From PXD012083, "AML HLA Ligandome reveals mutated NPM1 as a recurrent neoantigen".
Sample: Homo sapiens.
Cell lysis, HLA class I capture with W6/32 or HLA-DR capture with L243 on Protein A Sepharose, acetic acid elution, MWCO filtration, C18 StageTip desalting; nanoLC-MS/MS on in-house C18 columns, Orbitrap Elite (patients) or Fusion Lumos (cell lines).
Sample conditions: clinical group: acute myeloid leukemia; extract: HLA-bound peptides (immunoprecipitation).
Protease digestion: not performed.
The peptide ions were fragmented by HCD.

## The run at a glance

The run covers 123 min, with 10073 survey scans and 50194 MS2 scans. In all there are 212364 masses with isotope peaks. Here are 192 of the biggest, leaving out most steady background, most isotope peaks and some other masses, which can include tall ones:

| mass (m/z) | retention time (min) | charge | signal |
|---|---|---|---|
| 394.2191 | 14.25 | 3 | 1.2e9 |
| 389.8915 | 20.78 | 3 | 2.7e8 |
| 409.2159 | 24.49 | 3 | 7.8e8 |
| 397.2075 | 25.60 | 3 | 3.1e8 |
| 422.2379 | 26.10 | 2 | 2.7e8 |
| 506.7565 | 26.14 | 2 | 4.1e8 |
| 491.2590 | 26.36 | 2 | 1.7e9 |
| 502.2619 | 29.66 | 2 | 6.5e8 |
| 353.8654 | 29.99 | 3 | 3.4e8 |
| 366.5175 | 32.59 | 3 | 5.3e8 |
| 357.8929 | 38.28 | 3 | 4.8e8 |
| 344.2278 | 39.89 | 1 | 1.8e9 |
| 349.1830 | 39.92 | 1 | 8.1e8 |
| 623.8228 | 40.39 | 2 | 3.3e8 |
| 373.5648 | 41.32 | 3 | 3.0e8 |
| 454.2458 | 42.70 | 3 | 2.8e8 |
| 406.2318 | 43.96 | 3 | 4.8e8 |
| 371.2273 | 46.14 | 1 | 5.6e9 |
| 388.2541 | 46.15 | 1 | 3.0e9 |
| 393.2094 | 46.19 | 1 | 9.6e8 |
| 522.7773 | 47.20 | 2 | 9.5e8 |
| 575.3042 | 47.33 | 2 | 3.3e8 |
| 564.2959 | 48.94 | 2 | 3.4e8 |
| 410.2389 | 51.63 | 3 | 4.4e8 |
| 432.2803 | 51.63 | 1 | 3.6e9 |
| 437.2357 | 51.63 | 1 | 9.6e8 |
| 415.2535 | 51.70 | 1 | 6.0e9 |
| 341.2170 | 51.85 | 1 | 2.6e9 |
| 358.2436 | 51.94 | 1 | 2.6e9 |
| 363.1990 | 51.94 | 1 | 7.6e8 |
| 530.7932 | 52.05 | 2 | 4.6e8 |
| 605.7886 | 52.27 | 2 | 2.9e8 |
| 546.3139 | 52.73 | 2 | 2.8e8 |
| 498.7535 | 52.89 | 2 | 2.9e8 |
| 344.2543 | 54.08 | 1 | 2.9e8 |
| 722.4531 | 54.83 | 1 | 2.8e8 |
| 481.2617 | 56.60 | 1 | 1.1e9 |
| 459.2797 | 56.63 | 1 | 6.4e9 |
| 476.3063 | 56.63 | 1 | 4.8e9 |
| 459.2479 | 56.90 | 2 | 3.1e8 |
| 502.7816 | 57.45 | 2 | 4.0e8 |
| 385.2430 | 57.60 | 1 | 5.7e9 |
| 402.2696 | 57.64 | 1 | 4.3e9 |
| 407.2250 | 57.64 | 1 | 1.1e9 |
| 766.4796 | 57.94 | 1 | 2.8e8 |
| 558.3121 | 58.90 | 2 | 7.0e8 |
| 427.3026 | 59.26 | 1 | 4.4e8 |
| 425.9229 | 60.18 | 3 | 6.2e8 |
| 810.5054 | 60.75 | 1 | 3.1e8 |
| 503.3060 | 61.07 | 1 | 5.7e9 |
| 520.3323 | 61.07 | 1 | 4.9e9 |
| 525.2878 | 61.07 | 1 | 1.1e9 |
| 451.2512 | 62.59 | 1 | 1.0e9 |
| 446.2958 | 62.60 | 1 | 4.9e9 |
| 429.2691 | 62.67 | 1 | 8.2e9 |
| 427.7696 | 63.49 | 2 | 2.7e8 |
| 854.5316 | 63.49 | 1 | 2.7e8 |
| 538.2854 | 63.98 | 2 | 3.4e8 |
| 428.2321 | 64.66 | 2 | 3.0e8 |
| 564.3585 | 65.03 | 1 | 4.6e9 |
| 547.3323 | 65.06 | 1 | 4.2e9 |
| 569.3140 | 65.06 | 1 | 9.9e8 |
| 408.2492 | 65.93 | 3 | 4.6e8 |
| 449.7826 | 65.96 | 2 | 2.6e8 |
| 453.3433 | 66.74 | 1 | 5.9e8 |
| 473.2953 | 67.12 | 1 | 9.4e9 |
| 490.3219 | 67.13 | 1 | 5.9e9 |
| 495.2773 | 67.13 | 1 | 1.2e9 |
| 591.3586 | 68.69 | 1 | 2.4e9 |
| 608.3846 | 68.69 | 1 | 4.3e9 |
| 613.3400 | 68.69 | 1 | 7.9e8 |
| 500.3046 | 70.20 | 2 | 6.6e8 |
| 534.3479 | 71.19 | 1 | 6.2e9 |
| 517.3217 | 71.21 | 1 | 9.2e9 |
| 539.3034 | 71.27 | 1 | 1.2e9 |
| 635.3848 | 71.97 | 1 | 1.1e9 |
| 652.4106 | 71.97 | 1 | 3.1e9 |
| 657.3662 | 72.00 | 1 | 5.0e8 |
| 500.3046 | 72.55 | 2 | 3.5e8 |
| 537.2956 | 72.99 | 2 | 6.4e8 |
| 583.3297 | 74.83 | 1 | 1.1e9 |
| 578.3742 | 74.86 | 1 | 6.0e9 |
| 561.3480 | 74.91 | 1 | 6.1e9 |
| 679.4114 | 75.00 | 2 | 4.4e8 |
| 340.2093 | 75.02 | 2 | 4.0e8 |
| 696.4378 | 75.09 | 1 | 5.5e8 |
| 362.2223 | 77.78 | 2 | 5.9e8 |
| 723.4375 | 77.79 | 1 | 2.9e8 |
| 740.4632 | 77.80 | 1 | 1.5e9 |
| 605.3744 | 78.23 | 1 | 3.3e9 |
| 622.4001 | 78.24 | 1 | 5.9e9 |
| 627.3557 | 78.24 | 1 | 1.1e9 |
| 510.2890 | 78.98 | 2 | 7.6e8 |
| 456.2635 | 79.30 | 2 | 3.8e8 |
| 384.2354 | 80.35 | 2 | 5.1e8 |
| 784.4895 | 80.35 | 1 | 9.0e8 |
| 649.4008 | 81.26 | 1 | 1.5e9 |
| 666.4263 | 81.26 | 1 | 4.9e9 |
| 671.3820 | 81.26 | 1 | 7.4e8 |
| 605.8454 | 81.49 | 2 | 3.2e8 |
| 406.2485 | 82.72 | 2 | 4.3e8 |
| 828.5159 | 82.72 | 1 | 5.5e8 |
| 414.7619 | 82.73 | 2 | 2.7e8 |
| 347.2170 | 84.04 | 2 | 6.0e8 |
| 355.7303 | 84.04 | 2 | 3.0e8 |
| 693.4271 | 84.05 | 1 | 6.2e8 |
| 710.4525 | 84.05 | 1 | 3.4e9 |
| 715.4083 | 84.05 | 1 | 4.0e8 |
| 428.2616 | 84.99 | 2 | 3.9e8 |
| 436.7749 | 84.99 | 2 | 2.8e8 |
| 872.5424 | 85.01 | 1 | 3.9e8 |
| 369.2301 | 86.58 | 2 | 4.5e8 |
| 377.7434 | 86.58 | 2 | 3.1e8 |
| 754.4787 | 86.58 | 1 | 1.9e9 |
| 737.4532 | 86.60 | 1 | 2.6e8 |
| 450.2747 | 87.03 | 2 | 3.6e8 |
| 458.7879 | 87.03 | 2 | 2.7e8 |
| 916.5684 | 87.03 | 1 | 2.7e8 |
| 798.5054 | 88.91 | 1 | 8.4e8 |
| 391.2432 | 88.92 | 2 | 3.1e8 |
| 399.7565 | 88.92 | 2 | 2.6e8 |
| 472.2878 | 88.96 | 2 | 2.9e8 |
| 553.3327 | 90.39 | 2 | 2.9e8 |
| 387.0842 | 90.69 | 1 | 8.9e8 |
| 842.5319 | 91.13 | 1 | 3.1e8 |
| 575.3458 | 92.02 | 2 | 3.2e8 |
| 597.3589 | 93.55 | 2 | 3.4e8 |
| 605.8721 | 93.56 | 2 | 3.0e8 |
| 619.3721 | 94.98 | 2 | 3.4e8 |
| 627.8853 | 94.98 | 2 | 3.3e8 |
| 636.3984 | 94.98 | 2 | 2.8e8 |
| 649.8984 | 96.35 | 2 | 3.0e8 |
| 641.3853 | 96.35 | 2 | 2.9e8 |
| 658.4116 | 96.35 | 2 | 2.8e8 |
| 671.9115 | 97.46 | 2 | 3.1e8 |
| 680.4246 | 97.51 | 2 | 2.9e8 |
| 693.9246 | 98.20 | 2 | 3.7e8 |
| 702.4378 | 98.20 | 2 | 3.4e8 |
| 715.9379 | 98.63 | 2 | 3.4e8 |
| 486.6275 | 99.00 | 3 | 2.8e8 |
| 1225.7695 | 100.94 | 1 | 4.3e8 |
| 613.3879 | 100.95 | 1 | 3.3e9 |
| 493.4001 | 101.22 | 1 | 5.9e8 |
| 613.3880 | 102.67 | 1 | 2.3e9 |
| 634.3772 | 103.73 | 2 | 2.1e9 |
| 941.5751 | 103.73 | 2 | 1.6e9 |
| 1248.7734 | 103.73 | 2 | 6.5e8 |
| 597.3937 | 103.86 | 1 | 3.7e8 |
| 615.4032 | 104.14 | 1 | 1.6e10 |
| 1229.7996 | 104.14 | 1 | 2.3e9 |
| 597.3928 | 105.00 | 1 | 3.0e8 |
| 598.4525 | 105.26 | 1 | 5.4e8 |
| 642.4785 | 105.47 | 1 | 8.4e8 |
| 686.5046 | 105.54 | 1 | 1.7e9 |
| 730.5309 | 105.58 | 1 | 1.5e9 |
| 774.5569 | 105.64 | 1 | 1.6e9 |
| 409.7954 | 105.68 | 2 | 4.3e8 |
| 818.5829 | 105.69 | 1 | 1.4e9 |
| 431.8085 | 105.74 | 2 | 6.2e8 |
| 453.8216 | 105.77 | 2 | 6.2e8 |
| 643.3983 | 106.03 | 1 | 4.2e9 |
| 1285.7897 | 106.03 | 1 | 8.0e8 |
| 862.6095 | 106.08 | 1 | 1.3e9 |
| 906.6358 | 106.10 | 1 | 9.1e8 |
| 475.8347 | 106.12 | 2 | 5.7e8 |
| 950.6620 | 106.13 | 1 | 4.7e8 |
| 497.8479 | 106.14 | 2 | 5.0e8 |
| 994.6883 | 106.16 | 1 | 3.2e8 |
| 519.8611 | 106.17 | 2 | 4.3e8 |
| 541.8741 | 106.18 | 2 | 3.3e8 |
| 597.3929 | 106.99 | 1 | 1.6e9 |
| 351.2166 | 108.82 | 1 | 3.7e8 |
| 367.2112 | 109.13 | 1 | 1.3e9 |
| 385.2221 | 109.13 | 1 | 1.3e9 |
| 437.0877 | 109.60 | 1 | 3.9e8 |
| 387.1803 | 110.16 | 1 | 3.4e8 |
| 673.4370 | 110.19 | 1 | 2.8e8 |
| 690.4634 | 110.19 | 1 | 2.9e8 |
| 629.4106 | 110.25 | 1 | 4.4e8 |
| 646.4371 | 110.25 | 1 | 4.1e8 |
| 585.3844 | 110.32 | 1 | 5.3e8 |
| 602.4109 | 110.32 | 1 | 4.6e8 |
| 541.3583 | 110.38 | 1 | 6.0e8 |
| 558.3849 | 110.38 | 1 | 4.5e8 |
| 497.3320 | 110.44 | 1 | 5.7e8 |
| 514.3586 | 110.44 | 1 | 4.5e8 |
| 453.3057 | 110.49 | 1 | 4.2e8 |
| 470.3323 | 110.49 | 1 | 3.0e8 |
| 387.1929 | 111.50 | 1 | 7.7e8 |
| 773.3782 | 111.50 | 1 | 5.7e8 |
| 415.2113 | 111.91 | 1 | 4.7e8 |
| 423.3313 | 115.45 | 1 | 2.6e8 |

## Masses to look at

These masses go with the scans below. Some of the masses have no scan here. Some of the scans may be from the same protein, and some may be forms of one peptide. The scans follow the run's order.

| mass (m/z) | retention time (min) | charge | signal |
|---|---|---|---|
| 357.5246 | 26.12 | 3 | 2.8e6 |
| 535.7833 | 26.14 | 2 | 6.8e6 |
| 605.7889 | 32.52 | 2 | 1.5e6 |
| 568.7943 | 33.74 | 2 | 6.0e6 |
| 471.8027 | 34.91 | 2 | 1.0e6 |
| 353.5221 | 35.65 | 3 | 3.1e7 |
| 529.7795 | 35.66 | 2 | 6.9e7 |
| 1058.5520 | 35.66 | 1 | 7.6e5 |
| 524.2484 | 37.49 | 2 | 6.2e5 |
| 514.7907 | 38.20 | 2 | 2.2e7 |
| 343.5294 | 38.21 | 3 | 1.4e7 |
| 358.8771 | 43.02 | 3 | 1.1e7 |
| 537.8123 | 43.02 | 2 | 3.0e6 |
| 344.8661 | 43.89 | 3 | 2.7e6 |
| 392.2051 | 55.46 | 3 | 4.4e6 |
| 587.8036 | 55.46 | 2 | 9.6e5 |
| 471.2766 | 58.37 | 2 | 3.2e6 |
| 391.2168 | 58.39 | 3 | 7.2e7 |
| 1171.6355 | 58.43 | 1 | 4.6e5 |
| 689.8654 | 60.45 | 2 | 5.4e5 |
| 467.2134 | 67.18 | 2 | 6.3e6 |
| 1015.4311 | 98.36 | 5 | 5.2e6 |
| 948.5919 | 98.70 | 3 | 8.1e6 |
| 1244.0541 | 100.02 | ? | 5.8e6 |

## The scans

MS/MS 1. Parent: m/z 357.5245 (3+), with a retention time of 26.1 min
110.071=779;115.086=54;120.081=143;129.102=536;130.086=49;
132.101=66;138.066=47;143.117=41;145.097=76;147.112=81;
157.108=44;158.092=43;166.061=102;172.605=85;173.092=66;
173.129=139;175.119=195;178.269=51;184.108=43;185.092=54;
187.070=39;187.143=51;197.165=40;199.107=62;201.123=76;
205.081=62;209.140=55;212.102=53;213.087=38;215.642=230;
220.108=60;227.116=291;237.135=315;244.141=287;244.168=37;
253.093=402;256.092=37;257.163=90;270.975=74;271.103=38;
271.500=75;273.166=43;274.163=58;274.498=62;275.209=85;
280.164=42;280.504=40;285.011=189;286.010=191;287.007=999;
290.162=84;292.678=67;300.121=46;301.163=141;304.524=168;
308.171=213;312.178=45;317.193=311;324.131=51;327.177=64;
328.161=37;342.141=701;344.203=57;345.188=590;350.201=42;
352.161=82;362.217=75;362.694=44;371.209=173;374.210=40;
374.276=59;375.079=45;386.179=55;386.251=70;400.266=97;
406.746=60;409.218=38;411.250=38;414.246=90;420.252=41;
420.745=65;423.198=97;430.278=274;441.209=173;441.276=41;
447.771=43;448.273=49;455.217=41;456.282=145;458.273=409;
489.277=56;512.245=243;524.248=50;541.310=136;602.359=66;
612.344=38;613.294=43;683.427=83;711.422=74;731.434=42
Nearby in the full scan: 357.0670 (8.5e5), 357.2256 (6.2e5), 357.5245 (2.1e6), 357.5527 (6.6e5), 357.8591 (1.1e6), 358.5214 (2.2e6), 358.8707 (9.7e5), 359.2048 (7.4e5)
Annotated peaks: 110.071 [Imm-H]; 187.070 [y2-H2O]; 205.081 [y2]; 212.102 [y4-H2O 2+]; 227.116 [b2-NH3]; 244.141 [b2]; 280.164 [b5 2+]; 308.171 [int AVH]; 317.193 [a3]; 324.131 [y3-H2O]; 327.177 [b3-H2O]; 328.161 [b3-NH3]; 342.141 [y3]; 345.188 [b3]; 352.161 [int VHD]; 409.218 [int TAVH]; 423.198 [y4-H2O]; 430.278 [a4]; 441.209 [y4]; 458.273 [b4]; 512.245 [y5]; 541.310 [b5-H2O]; 612.344 [b6-H2O]; 613.294 [y6]; 711.422 [b7-H2O]
Candidates:
  SRTLTAVHDA (near certain, 99%)
Protein: Small ribosomal subunit protein eS7 (RPS7, P62081)

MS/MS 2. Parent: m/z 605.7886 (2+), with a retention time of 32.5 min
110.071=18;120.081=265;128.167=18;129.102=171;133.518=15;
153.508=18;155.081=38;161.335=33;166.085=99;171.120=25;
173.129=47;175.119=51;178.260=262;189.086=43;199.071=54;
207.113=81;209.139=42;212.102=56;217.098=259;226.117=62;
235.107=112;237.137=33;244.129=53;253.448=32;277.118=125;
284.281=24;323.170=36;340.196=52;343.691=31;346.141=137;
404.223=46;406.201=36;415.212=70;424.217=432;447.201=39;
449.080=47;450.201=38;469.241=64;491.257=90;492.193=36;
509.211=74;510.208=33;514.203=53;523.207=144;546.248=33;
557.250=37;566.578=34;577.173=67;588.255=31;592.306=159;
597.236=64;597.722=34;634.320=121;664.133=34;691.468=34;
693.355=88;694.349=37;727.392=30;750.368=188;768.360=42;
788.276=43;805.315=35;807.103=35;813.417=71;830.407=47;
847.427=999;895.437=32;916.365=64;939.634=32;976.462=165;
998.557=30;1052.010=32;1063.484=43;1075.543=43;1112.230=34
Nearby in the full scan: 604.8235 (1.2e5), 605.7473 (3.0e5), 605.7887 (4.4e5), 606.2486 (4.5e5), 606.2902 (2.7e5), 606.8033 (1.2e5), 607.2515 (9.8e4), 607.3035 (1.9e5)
Annotated peaks: 120.081 [Imm-F]; 155.081 [int PG]; 175.119 [y1]; 189.086 [int TS]; 207.113 [a2]; 217.098 [b2-H2O]; 235.107 [b2]; 346.141 [b3-H2O]; 404.223 [y3]; 415.212 [y8-H2O 2+]; 424.217 [y8 2+]; 491.257 [y4]; 592.306 [y5]; 693.355 [y6]; 750.368 [y7]; 830.407 [y8-NH3]; 847.427 [y8]; 976.462 [y9]
Candidates:
  FSEPGTTSTQR (near certain, 99%)
Protein: Serine/arginine repetitive matrix protein 2 (SRRM2, Q9UQ35)

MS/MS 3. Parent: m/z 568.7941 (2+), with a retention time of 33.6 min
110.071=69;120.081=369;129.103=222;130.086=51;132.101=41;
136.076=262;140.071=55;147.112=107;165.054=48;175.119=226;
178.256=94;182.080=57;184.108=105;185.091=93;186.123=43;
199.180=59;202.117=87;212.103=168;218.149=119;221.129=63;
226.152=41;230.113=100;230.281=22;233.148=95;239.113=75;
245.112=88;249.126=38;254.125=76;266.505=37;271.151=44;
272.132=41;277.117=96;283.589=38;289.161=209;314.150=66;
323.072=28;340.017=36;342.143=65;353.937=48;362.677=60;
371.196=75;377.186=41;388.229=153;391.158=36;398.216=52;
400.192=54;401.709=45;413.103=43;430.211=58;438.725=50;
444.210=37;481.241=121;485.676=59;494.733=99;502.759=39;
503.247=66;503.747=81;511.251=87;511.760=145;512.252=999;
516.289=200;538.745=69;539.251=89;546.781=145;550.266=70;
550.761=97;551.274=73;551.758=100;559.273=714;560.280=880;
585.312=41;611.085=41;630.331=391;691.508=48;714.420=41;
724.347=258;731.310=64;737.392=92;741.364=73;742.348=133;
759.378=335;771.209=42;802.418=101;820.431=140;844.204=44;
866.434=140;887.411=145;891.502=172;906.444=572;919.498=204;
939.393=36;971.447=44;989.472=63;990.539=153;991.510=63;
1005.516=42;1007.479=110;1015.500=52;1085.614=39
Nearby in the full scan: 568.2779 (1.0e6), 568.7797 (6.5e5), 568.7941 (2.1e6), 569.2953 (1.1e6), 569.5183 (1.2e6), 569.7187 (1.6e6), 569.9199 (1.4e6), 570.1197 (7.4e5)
Annotated peaks: 132.101 [y1]; 136.076 [Imm-Y]; 233.148 [y2]; 254.125 [b2-NH3]; 271.151 [b2]; 362.677 [b6-NH3 2+]; 400.192 [b3]; 444.210 [b7-NH3 2+]; 494.733 [b8-NH3 2+]; 502.759 [y8-H2O 2+]; 503.247 [b8 2+]; 503.747 [b8 2+ isotope]; 560.280 [parent-NH3 2+]; 724.347 [b6-NH3]; 737.392 [y6]; 741.364 [b6]; 866.434 [y7]; 887.411 [b7-NH3]; 1005.516 [y8-NH3]
Candidates:
  NREARNYTL (likely, 75%)
Protein: UPF0711 protein C18orf21 (C18orf21, Q32NC0), if the peptide is right

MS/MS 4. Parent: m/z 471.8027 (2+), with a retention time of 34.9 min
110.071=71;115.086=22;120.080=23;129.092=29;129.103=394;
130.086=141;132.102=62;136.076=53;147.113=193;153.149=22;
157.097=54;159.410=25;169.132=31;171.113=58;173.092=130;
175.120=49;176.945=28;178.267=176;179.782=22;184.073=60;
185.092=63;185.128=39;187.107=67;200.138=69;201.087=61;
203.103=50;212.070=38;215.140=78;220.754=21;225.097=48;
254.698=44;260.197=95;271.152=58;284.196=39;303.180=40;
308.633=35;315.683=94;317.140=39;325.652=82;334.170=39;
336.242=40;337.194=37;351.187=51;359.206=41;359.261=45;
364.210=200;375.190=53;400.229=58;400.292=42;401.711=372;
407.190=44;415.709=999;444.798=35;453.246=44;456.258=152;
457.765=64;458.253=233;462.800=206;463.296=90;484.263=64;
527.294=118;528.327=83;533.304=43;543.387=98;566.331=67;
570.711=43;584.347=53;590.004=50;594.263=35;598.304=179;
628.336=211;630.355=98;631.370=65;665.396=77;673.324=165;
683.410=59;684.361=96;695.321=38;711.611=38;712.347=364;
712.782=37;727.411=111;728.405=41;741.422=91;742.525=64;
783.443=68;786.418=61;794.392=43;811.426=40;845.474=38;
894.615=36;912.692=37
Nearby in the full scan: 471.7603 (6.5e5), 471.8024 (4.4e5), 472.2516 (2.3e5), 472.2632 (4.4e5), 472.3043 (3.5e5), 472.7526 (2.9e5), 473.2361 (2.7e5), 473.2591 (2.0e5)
Annotated peaks: 129.103 [y1-H2O]; 130.086 [y1-NH3]; 147.113 [y1]; 173.092 [a2]; 201.087 [b2]; 260.197 [y2]; 336.242 [y6 2+]; 359.261 [y3]; 453.246 [b5-H2O]; 462.800 [parent-H2O 2+]; 463.296 [parent-NH3 2+]; 543.387 [y5]; 566.331 [b6-H2O]; 584.347 [b6]; 665.396 [b7-H2O]; 683.410 [b7]; 742.525 [y7]
Candidates:
  EAAKALVLK (very likely, 95%)
Protein: Signal transducer and activator of transcription 6 (STAT6, P42226)

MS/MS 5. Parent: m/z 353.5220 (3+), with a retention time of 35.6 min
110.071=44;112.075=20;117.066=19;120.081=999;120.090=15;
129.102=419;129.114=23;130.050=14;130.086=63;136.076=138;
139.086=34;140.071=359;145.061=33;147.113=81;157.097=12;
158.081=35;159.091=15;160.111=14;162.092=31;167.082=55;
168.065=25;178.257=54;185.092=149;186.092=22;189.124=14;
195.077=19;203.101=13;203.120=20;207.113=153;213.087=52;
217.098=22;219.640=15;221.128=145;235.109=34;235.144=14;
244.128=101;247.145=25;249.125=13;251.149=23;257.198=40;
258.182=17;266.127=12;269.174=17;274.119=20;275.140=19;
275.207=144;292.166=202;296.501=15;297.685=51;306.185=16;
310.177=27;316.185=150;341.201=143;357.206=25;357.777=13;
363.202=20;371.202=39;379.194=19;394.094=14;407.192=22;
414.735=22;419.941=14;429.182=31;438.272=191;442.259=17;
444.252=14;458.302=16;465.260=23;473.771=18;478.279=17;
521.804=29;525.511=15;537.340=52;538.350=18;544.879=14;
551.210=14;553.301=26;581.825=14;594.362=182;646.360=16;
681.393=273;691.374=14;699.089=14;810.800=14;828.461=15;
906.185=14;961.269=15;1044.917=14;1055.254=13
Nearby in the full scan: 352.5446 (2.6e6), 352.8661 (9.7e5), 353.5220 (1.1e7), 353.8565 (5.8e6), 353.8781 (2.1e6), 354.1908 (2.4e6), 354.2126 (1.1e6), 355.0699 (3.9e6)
Annotated peaks: 117.066 [int SG-CO]; 120.081 [Imm-F]; 129.102 [y1-H2O]; 130.086 [y1-NH3]; 136.076 [Imm-Y]; 145.061 [int SG]; 147.113 [y1]; 157.097 [int GV]; 203.101 [a2]; 207.113 [int FS-CO]; 213.087 [b2-H2O]; 217.098 [int FS-H2O]; 219.640 [y3 2+]; 221.128 [int TF-CO]; 235.109 [int FS]; 244.128 [int SGV]; 249.125 [int TF]; 257.198 [y2-H2O]; 258.182 [y2-NH3]; 269.174 [y4 2+]; 275.207 [y2]; 292.166 [int YK]; 297.685 [y5 2+]; 341.201 [y6 2+]; 407.192 [int SGVY]; 414.735 [y7 2+]; 438.272 [y3]; 465.260 [y8 2+]; 537.340 [y4]; 594.362 [y5]; 681.393 [y6]; 828.461 [y7]
Candidates:
  ETFSGVYKK (near certain, 99%)
Protein: Small ribosomal subunit protein eS7 (RPS7, P62081)

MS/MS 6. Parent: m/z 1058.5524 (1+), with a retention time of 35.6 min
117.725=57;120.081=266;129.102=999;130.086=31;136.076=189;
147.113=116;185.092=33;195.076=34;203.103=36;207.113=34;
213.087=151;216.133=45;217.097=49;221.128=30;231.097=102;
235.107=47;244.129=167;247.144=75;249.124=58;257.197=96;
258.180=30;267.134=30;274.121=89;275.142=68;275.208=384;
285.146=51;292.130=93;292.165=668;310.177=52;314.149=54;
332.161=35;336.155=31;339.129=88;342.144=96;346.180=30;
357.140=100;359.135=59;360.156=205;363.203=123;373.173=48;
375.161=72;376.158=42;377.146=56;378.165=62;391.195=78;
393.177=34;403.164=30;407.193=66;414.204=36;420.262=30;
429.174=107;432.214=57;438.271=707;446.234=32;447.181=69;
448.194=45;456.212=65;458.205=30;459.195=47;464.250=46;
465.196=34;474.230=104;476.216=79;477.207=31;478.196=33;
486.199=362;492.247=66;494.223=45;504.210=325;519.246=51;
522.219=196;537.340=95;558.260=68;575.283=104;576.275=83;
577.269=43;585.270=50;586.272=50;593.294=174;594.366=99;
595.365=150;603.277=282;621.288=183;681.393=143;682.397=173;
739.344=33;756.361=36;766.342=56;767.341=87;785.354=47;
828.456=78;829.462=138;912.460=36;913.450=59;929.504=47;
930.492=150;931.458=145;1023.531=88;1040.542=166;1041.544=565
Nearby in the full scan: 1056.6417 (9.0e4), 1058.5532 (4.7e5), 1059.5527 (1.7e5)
The same neutral mass as scan 5, in a different charge state and at about the same time. The peaks in common include scan 5's y1, y2, y3, y4, y5, y6 and y7.
Annotated peaks: 120.081 [Imm-F]; 129.102 [y1-H2O]; 136.076 [Imm-Y]; 147.113 [y1]; 203.103 [a2]; 231.097 [b2]; 244.129 [int SGV]; 257.197 [y2-H2O]; 274.121 [int FSG-H2O]; 275.208 [y2]; 292.130 [int FSG]; 336.155 [int TFS]; 378.165 [b3]; 391.195 [int FSGV]; 393.177 [int TFSG]; 407.193 [int SGVY]; 420.262 [y3-H2O]; 438.271 [y3]; 465.196 [b4]; 494.223 [a5]; 504.210 [b5-H2O]; 522.219 [b5]; 537.340 [y4]; 593.294 [a6]; 594.366 [y5]; 603.277 [b6-H2O]; 621.288 [b6]; 681.393 [y6]; 766.342 [b7-H2O]; 828.456 [y7]; 929.504 [y8]; 1040.542 [parent-H2O]
Candidates:
  ETFSGVYKK (near certain, 99%)
Protein: Small ribosomal subunit protein eS7 (RPS7, P62081)

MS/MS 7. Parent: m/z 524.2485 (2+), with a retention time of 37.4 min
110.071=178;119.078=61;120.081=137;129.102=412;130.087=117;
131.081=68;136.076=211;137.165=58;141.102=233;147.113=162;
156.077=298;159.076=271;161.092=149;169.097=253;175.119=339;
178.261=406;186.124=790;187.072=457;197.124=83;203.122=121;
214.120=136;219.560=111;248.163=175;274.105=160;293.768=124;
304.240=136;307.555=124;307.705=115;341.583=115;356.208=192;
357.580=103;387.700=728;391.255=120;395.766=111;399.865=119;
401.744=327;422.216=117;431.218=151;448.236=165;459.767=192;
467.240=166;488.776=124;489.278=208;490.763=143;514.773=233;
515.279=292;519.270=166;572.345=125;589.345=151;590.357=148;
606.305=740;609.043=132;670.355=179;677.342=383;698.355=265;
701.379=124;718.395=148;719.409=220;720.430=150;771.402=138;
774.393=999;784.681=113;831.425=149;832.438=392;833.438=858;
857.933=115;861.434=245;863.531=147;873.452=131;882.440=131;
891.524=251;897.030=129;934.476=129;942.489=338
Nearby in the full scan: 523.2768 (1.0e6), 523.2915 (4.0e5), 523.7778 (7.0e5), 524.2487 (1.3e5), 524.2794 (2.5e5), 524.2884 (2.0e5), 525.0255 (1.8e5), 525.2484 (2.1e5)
Annotated peaks: 159.076 [a2]; 175.119 [y1]; 187.072 [b2]; 274.105 [b3]; 387.700 [y8 2+]; 422.216 [y9-H2O 2+]; 431.218 [y9 2+]; 448.236 [y4]; 519.270 [y5]; 606.305 [y6]; 677.342 [y7]; 774.393 [y8]; 861.434 [y9]
Candidates:
  DASPASAGICR (near certain, 99%)
Protein: Nuclear pore complex protein Nup85 (NUP85, Q9BW27)

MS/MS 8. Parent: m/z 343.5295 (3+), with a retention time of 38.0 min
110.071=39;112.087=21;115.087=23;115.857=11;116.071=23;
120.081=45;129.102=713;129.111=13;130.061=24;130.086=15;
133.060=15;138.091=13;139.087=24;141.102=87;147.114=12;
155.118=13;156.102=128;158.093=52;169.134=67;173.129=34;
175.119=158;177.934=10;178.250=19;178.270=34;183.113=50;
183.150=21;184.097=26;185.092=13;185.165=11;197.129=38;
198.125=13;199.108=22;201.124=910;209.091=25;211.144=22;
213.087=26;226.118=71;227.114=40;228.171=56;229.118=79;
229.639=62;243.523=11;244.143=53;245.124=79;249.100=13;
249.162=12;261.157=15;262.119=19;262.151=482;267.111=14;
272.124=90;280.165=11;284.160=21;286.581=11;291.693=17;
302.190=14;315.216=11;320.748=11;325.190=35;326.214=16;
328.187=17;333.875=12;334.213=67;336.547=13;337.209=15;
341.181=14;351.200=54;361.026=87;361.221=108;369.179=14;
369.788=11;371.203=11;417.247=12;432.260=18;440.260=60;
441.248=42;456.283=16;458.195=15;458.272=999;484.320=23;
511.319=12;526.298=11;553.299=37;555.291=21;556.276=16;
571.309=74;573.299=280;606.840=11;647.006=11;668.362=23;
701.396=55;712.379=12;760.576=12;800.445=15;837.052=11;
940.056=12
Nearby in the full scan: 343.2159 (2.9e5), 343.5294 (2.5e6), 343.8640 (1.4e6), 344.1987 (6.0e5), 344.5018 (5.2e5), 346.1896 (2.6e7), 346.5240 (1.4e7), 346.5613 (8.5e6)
Annotated peaks: 112.087 [Imm-R-NH3]; 158.093 [y1-NH3]; 169.134 [int PV-CO]; 175.119 [y1]; 185.092 [int DP-CO]; 197.129 [int PV]; 201.124 [a2]; 213.087 [int DP]; 228.171 [int VK]; 229.118 [b2]; 229.639 [y4 2+]; 244.143 [y2-H2O]; 245.124 [y2-NH3]; 262.151 [y2]; 284.160 [int PVS]; 328.187 [b3]; 341.181 [int KDP]; 351.200 [y6 2+]; 361.221 [y3]; 440.260 [y4-H2O]; 441.248 [y4-NH3]; 456.283 [b4]; 458.272 [y4]; 553.299 [b5-H2O]; 555.291 [y5-H2O]; 556.276 [y5-NH3]; 571.309 [b5]; 573.299 [y5]; 668.362 [b6]; 701.396 [y6]
Candidates:
  DIVKDPVSR (near certain, 99%)
Protein: Casein kinase II subunit alpha (CSNK2A1, P68400) (or a close relative)

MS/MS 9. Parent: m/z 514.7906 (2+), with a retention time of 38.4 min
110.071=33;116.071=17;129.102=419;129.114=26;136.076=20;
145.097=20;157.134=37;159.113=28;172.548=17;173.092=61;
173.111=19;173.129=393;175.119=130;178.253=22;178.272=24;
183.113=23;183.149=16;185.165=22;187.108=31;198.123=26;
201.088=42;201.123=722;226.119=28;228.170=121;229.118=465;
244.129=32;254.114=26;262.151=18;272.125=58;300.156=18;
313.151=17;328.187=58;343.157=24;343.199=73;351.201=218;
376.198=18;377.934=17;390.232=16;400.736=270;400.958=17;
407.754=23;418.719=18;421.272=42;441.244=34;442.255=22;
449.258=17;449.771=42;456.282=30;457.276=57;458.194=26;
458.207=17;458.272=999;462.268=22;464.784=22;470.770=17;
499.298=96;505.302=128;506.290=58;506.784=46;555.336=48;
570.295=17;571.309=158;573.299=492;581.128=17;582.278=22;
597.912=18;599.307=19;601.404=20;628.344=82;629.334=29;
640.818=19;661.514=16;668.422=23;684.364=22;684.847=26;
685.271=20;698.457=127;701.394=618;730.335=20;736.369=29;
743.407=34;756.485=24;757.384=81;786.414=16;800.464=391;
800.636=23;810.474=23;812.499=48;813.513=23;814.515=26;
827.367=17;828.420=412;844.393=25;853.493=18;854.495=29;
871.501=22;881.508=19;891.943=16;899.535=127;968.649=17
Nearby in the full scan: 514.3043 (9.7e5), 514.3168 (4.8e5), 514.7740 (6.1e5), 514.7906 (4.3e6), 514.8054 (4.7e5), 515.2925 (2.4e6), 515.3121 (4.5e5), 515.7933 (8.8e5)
Same neutral mass as scan 8, in a different charge state and at about the same time. Recurring here: scan 8's b4, b5, y1, y2, y4, y5, y6 and y6 2+.
Annotated peaks: 129.114 [Imm-R]; 159.113 [int VS-CO]; 175.119 [y1]; 187.108 [int VS]; 201.123 [a2]; 228.170 [int VK]; 229.118 [b2]; 244.129 [int KD]; 262.151 [y2]; 328.187 [b3]; 343.199 [int VKD]; 351.201 [y6 2+]; 400.736 [y7 2+]; 441.244 [y4-NH3]; 456.282 [b4]; 457.276 [y8 2+]; 458.272 [y4]; 571.309 [b5]; 573.299 [y5]; 684.364 [y6-NH3]; 701.394 [y6]; 800.464 [y7]
Candidates:
  DIVKDPVSR (near certain, 99%)
Protein: Casein kinase II subunit alpha (CSNK2A1, P68400) (or a close relative)

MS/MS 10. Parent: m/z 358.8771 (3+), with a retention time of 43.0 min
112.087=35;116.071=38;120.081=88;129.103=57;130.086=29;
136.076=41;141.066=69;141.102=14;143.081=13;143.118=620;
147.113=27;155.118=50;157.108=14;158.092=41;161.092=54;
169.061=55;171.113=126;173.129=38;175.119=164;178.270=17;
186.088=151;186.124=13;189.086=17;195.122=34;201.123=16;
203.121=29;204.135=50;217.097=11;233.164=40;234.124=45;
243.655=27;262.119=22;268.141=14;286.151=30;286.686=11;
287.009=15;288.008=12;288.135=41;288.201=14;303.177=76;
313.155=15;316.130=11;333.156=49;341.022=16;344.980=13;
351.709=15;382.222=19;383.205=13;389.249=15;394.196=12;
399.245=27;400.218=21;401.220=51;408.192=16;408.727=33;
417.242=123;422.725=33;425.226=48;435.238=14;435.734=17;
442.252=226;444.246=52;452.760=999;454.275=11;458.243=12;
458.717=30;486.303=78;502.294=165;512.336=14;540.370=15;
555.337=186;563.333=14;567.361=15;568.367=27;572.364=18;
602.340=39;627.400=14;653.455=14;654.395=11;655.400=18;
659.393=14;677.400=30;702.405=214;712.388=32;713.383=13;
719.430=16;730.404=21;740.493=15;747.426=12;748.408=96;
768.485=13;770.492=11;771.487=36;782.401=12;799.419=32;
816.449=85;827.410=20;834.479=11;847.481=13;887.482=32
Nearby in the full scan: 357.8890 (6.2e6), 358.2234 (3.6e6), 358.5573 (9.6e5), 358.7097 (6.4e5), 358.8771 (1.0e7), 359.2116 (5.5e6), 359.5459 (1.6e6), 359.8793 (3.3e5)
Annotated peaks: 112.087 [Imm-R-NH3]; 120.081 [Imm-F]; 143.118 [a2]; 157.108 [y1-H2O]; 158.092 [y1-NH3]; 171.113 [b2]; 175.119 [y1]; 186.088 [int AN]; 234.124 [int NF-CO]; 262.119 [int NF]; 286.151 [y2-NH3]; 286.686 [y4 2+]; 303.177 [y2]; 333.156 [int ANF]; 351.709 [y5-NH3 2+]; 408.727 [y6-NH3 2+]; 417.242 [y6 2+]; 442.252 [y3-NH3]; 444.246 [y7-NH3 2+]; 452.760 [y7 2+]; 502.294 [y8 2+]; 555.337 [y4-NH3]; 572.364 [y4]; 702.405 [y5-NH3]; 719.430 [y5]; 816.449 [y6-NH3]; 887.482 [y7-NH3]
Candidates:
  AVANFIRQR (near certain, 99%)
Protein: DDRGK domain-containing protein 1 (DDRGK1, Q96HY6)

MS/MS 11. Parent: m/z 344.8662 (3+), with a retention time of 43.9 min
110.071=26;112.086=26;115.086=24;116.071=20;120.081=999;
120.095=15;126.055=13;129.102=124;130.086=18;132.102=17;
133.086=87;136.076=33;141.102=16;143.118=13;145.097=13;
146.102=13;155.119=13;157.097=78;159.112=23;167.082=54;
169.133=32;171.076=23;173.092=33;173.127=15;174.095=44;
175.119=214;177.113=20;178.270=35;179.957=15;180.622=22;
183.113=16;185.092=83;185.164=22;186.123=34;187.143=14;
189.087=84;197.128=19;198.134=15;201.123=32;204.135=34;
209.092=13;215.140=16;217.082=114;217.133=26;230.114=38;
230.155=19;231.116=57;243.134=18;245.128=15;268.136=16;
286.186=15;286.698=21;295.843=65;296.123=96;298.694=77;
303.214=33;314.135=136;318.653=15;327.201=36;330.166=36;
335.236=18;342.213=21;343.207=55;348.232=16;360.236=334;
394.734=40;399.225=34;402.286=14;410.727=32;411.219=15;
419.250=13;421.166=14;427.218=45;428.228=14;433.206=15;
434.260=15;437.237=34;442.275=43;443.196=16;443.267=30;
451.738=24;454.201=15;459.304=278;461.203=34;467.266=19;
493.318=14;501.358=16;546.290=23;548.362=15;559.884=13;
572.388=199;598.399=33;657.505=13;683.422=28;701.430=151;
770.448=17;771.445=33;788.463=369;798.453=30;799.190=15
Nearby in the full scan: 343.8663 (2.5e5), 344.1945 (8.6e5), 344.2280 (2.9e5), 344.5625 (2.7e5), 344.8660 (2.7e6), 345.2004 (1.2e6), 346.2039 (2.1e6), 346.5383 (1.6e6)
Annotated peaks: 112.086 [Imm-R-NH3]; 120.081 [Imm-F]; 129.102 [int VG-CO]; 157.097 [int VG]; 167.082 [int PS-H2O]; 175.119 [y1]; 180.622 [y3 2+]; 185.092 [int PS]; 186.123 [int GK]; 189.087 [int SE-CO]; 215.140 [int EI-CO]; 217.082 [int SE]; 217.133 [a2]; 230.155 [y4 2+]; 243.134 [int EI]; 245.128 [b2]; 286.186 [y2-NH3]; 286.698 [y5 2+]; 295.843 [y8 3+]; 296.123 [int PSE-H2O]; 303.214 [y2]; 314.135 [int PSE]; 330.166 [int SEI]; 342.213 [y6-H2O 2+]; 343.207 [y3-NH3]; 360.236 [y3]; 394.734 [y7 2+]; 399.225 [int EIVG]; 427.218 [int PSEI]; 433.206 [a4]; 434.260 [y8-H2O 2+]; 442.275 [y4-NH3]; 443.196 [b4-H2O]; 459.304 [y4]; 461.203 [b4]; 572.388 [y5]; 683.422 [y6-H2O]; 701.430 [y6]; 770.448 [y7-H2O]; 788.463 [y7]
Candidates:
  FPSEIVGKR (near certain, 99%)
Protein: Small ribosomal subunit protein eS7 (RPS7, P62081)

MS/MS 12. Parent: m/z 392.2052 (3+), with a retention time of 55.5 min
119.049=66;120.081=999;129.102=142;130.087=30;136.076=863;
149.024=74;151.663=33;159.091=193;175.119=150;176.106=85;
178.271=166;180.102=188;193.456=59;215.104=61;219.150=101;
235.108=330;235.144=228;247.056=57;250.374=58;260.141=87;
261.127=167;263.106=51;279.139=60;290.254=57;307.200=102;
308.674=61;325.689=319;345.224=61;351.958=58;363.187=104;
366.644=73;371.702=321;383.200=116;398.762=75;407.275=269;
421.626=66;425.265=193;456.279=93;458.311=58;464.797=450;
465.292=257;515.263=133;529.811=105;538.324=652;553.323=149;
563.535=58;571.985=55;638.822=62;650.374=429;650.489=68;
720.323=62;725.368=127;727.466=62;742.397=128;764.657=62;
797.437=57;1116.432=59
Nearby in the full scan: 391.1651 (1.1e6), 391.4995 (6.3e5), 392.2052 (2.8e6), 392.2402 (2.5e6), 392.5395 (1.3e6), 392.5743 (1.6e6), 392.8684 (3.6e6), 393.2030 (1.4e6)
Annotated peaks: 120.081 [Imm-F]; 136.076 [Imm-Y]; 175.119 [y1]; 235.144 [a2]; 325.689 [y5 2+]; 425.265 [y3]; 553.323 [y4]; 650.374 [y5]; 797.437 [y6]
Candidates:
  YVDFPQHLR (near certain, 99%)
Protein: Signal transducer and activator of transcription 6 (STAT6, P42226)

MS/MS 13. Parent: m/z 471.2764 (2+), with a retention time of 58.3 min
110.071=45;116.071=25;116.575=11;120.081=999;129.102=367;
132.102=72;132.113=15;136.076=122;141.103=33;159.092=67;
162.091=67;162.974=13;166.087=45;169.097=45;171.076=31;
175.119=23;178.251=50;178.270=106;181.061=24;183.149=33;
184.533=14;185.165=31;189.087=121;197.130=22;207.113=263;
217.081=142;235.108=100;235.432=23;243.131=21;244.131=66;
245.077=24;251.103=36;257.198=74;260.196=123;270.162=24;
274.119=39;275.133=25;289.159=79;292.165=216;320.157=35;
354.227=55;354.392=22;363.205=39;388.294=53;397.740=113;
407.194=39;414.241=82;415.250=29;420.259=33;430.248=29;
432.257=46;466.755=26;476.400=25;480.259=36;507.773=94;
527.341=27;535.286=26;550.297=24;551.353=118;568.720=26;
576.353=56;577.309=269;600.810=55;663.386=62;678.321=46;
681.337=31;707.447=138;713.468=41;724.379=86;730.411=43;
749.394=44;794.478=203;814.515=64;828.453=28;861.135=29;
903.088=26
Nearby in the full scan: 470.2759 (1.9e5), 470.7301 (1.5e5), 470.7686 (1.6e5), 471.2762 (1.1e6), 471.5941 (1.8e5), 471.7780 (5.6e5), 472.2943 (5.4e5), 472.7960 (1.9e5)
Annotated peaks: 120.081 [Imm-F]; 132.102 [y1]; 136.076 [Imm-Y]; 207.113 [a2]; 235.108 [b2]; 244.131 [int SGV]; 257.198 [int KK]; 260.196 [y2]; 274.119 [b3-H2O]; 292.165 [int YK]; 354.227 [y6 2+]; 388.294 [y3]; 397.740 [y7 2+]; 407.194 [int SGVY]; 420.259 [int YKK]; 551.353 [y4]; 707.447 [y6]; 794.478 [y7]
Candidates:
  FSGVYKKL (near certain, 99%)
Protein: Small ribosomal subunit protein eS7 (RPS7, P62081)

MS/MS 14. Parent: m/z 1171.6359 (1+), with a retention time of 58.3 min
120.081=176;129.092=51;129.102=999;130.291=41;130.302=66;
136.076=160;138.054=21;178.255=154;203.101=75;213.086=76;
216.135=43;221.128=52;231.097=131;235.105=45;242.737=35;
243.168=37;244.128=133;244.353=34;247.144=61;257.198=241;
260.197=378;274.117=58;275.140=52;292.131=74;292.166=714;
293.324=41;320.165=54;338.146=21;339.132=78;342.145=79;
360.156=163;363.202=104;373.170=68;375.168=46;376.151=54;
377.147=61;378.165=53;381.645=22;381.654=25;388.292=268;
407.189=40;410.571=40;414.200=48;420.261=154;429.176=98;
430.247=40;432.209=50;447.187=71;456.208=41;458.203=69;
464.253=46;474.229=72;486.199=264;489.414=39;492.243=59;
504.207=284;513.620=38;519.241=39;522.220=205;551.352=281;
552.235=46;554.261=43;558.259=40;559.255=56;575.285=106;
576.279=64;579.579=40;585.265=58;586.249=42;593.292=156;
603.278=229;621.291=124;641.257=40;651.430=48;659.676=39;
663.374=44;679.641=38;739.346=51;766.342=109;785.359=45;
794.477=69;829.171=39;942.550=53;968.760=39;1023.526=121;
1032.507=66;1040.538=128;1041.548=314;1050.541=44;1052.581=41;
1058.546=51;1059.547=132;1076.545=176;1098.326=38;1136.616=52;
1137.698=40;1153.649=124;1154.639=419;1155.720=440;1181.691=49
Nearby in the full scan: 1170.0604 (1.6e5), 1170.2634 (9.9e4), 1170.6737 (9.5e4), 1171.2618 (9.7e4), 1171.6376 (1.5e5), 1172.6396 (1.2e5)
Relative to scan 6, the neutral mass is about 113.08 Da heavier. Recurring here: that scan's b2, b3, b5 and b6. Shifted by that mass: scan 6's y1 to 260.197 (y2 here), y2 to 388.292 (y3 here), y3 to 551.352 (y4 here), y6 to 794.477 (y7 here).
Annotated peaks: 120.081 [Imm-F]; 136.076 [Imm-Y]; 203.101 [a2]; 231.097 [b2]; 244.128 [int SGV]; 260.197 [y2]; 274.117 [int FSG-H2O]; 292.131 [int FSG]; 378.165 [b3]; 388.292 [y3]; 407.189 [int SGVY]; 420.261 [int YKK]; 504.207 [b5-H2O]; 522.220 [b5]; 551.352 [y4]; 593.292 [a6]; 603.278 [b6-H2O]; 621.291 [b6]; 766.342 [b7-H2O]; 794.477 [y7]; 1023.526 [b9-NH3]; 1040.538 [b9]
Candidates:
  ETFSGVYKKL (near certain, 99%)
Protein: Small ribosomal subunit protein eS7 (RPS7, P62081)

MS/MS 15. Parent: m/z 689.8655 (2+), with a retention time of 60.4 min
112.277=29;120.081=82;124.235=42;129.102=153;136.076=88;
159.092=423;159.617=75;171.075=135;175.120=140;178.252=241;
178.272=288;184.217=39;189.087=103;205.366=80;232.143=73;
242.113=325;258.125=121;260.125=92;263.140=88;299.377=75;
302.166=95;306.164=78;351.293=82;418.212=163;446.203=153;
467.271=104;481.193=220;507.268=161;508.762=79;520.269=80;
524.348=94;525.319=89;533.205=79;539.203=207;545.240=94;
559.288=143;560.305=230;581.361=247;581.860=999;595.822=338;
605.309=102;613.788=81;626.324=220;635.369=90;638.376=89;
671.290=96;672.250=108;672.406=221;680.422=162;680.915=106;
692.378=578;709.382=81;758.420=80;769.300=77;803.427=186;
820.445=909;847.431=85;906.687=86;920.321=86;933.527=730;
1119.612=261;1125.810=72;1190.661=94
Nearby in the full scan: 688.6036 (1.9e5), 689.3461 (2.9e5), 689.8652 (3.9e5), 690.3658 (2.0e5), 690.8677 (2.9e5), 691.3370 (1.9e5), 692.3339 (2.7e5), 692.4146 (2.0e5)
Annotated peaks: 120.081 [Imm-F]; 159.092 [Imm-W]; 171.075 [b2-H2O]; 175.120 [y1]; 189.087 [b2]; 232.143 [y2]; 242.113 [b3-H2O]; 258.125 [int AW]; 260.125 [b3]; 418.212 [a4]; 446.203 [b4]; 467.271 [y8 2+]; 507.268 [y4]; 559.288 [b5]; 560.305 [y9 2+]; 595.822 [y10 2+]; 635.369 [y5]; 692.378 [y6]; 803.427 [y7-NH3]; 820.445 [y7]; 933.527 [y8]; 1119.612 [y9]; 1190.661 [y10]
Candidates:
  STAWLQGKFQGR (near certain, 99%)
Protein: Endonuclease 8-like 2 (NEIL2, Q969S2)

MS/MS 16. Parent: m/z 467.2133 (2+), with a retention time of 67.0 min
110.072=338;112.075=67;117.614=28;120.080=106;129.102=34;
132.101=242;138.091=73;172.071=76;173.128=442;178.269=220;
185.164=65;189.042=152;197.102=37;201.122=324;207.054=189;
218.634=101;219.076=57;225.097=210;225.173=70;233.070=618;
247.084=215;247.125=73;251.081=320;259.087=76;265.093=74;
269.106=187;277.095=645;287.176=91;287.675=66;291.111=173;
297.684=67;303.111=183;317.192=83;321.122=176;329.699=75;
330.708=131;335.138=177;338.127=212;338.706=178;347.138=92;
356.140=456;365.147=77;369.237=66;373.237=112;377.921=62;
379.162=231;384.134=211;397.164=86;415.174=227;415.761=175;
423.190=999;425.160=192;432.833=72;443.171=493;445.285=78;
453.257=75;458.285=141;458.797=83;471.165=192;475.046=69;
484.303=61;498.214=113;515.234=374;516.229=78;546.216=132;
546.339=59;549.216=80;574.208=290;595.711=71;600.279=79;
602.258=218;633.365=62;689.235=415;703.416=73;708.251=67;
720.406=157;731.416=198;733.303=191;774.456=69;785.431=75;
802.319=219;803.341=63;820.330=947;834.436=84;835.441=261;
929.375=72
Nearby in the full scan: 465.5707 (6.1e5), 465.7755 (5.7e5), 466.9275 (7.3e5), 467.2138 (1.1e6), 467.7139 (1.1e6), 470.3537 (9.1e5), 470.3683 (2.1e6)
Annotated peaks: 110.072 [Imm-H]; 132.101 [y1]; 173.128 [a2]; 201.122 [b2]; 247.125 [y2]; 338.127 [int MSH-H2O]; 356.140 [int MSH]; 384.134 [int HMD]; 443.171 [int SMSH]; 471.165 [int SHMD]; 602.258 [y5]; 733.303 [y6]; 802.319 [b7]; 820.330 [y7]
Candidates:
  ISMSHMDL (very likely, 95%)
Protein: Signal transducer and activator of transcription 6 (STAT6, P42226)

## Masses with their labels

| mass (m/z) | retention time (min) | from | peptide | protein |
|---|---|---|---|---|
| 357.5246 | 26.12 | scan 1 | SRTLTAVHDA | RPS7 |
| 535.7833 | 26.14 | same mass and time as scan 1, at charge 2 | SRTLTAVHDA | RPS7 |
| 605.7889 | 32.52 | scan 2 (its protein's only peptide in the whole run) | FSEPGTTSTQR | SRRM2 (rests on one peptide) |
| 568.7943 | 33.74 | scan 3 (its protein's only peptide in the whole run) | NREARNYTL (uncertain) | C18orf21, if the peptide is right (rests on one peptide) |
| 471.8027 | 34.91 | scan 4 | EAAKALVLK | STAT6 |
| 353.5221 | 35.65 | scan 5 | ETFSGVYKK | RPS7 |
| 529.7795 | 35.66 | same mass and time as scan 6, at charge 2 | ETFSGVYKK | RPS7 |
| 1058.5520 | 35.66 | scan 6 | ETFSGVYKK | RPS7 |
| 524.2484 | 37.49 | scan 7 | DASPASAGICR | NUP85 |
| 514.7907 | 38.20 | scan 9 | DIVKDPVSR | CSNK2A1 (or a close relative) |
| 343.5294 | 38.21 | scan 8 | DIVKDPVSR | CSNK2A1 (or a close relative) |
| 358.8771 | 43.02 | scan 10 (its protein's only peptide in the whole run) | AVANFIRQR | DDRGK1 (rests on one peptide) |
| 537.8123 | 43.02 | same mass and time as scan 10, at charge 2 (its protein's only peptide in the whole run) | AVANFIRQR | DDRGK1 (rests on one peptide) |
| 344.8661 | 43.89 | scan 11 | FPSEIVGKR | RPS7 |
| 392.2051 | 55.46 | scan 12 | YVDFPQHLR | STAT6 |
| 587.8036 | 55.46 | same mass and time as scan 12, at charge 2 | YVDFPQHLR | STAT6 |
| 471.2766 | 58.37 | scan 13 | FSGVYKKL | RPS7 |
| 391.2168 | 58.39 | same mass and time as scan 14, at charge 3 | ETFSGVYKKL | RPS7 |
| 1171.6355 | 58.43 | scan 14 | ETFSGVYKKL | RPS7 |
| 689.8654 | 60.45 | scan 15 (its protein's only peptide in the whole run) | STAWLQGKFQGR | NEIL2 (rests on one peptide) |
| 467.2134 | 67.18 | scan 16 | ISMSHMDL | STAT6 |
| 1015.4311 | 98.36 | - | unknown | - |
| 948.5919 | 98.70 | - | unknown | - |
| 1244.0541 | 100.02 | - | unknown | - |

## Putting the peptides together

- Scans 1, 5, 6, 11, 13 and 14: 5 peptides of Small ribosomal subunit protein eS7 (RPS7, P62081). These scans cover residues 119-128, 135-143 and 171-180 of its 194 residues.
- Scans 4, 12 and 16: 3 peptides of Signal transducer and activator of transcription 6 (STAT6, P42226). These scans cover residues 19-27, 191-199 and 834-841 of its 847 residues.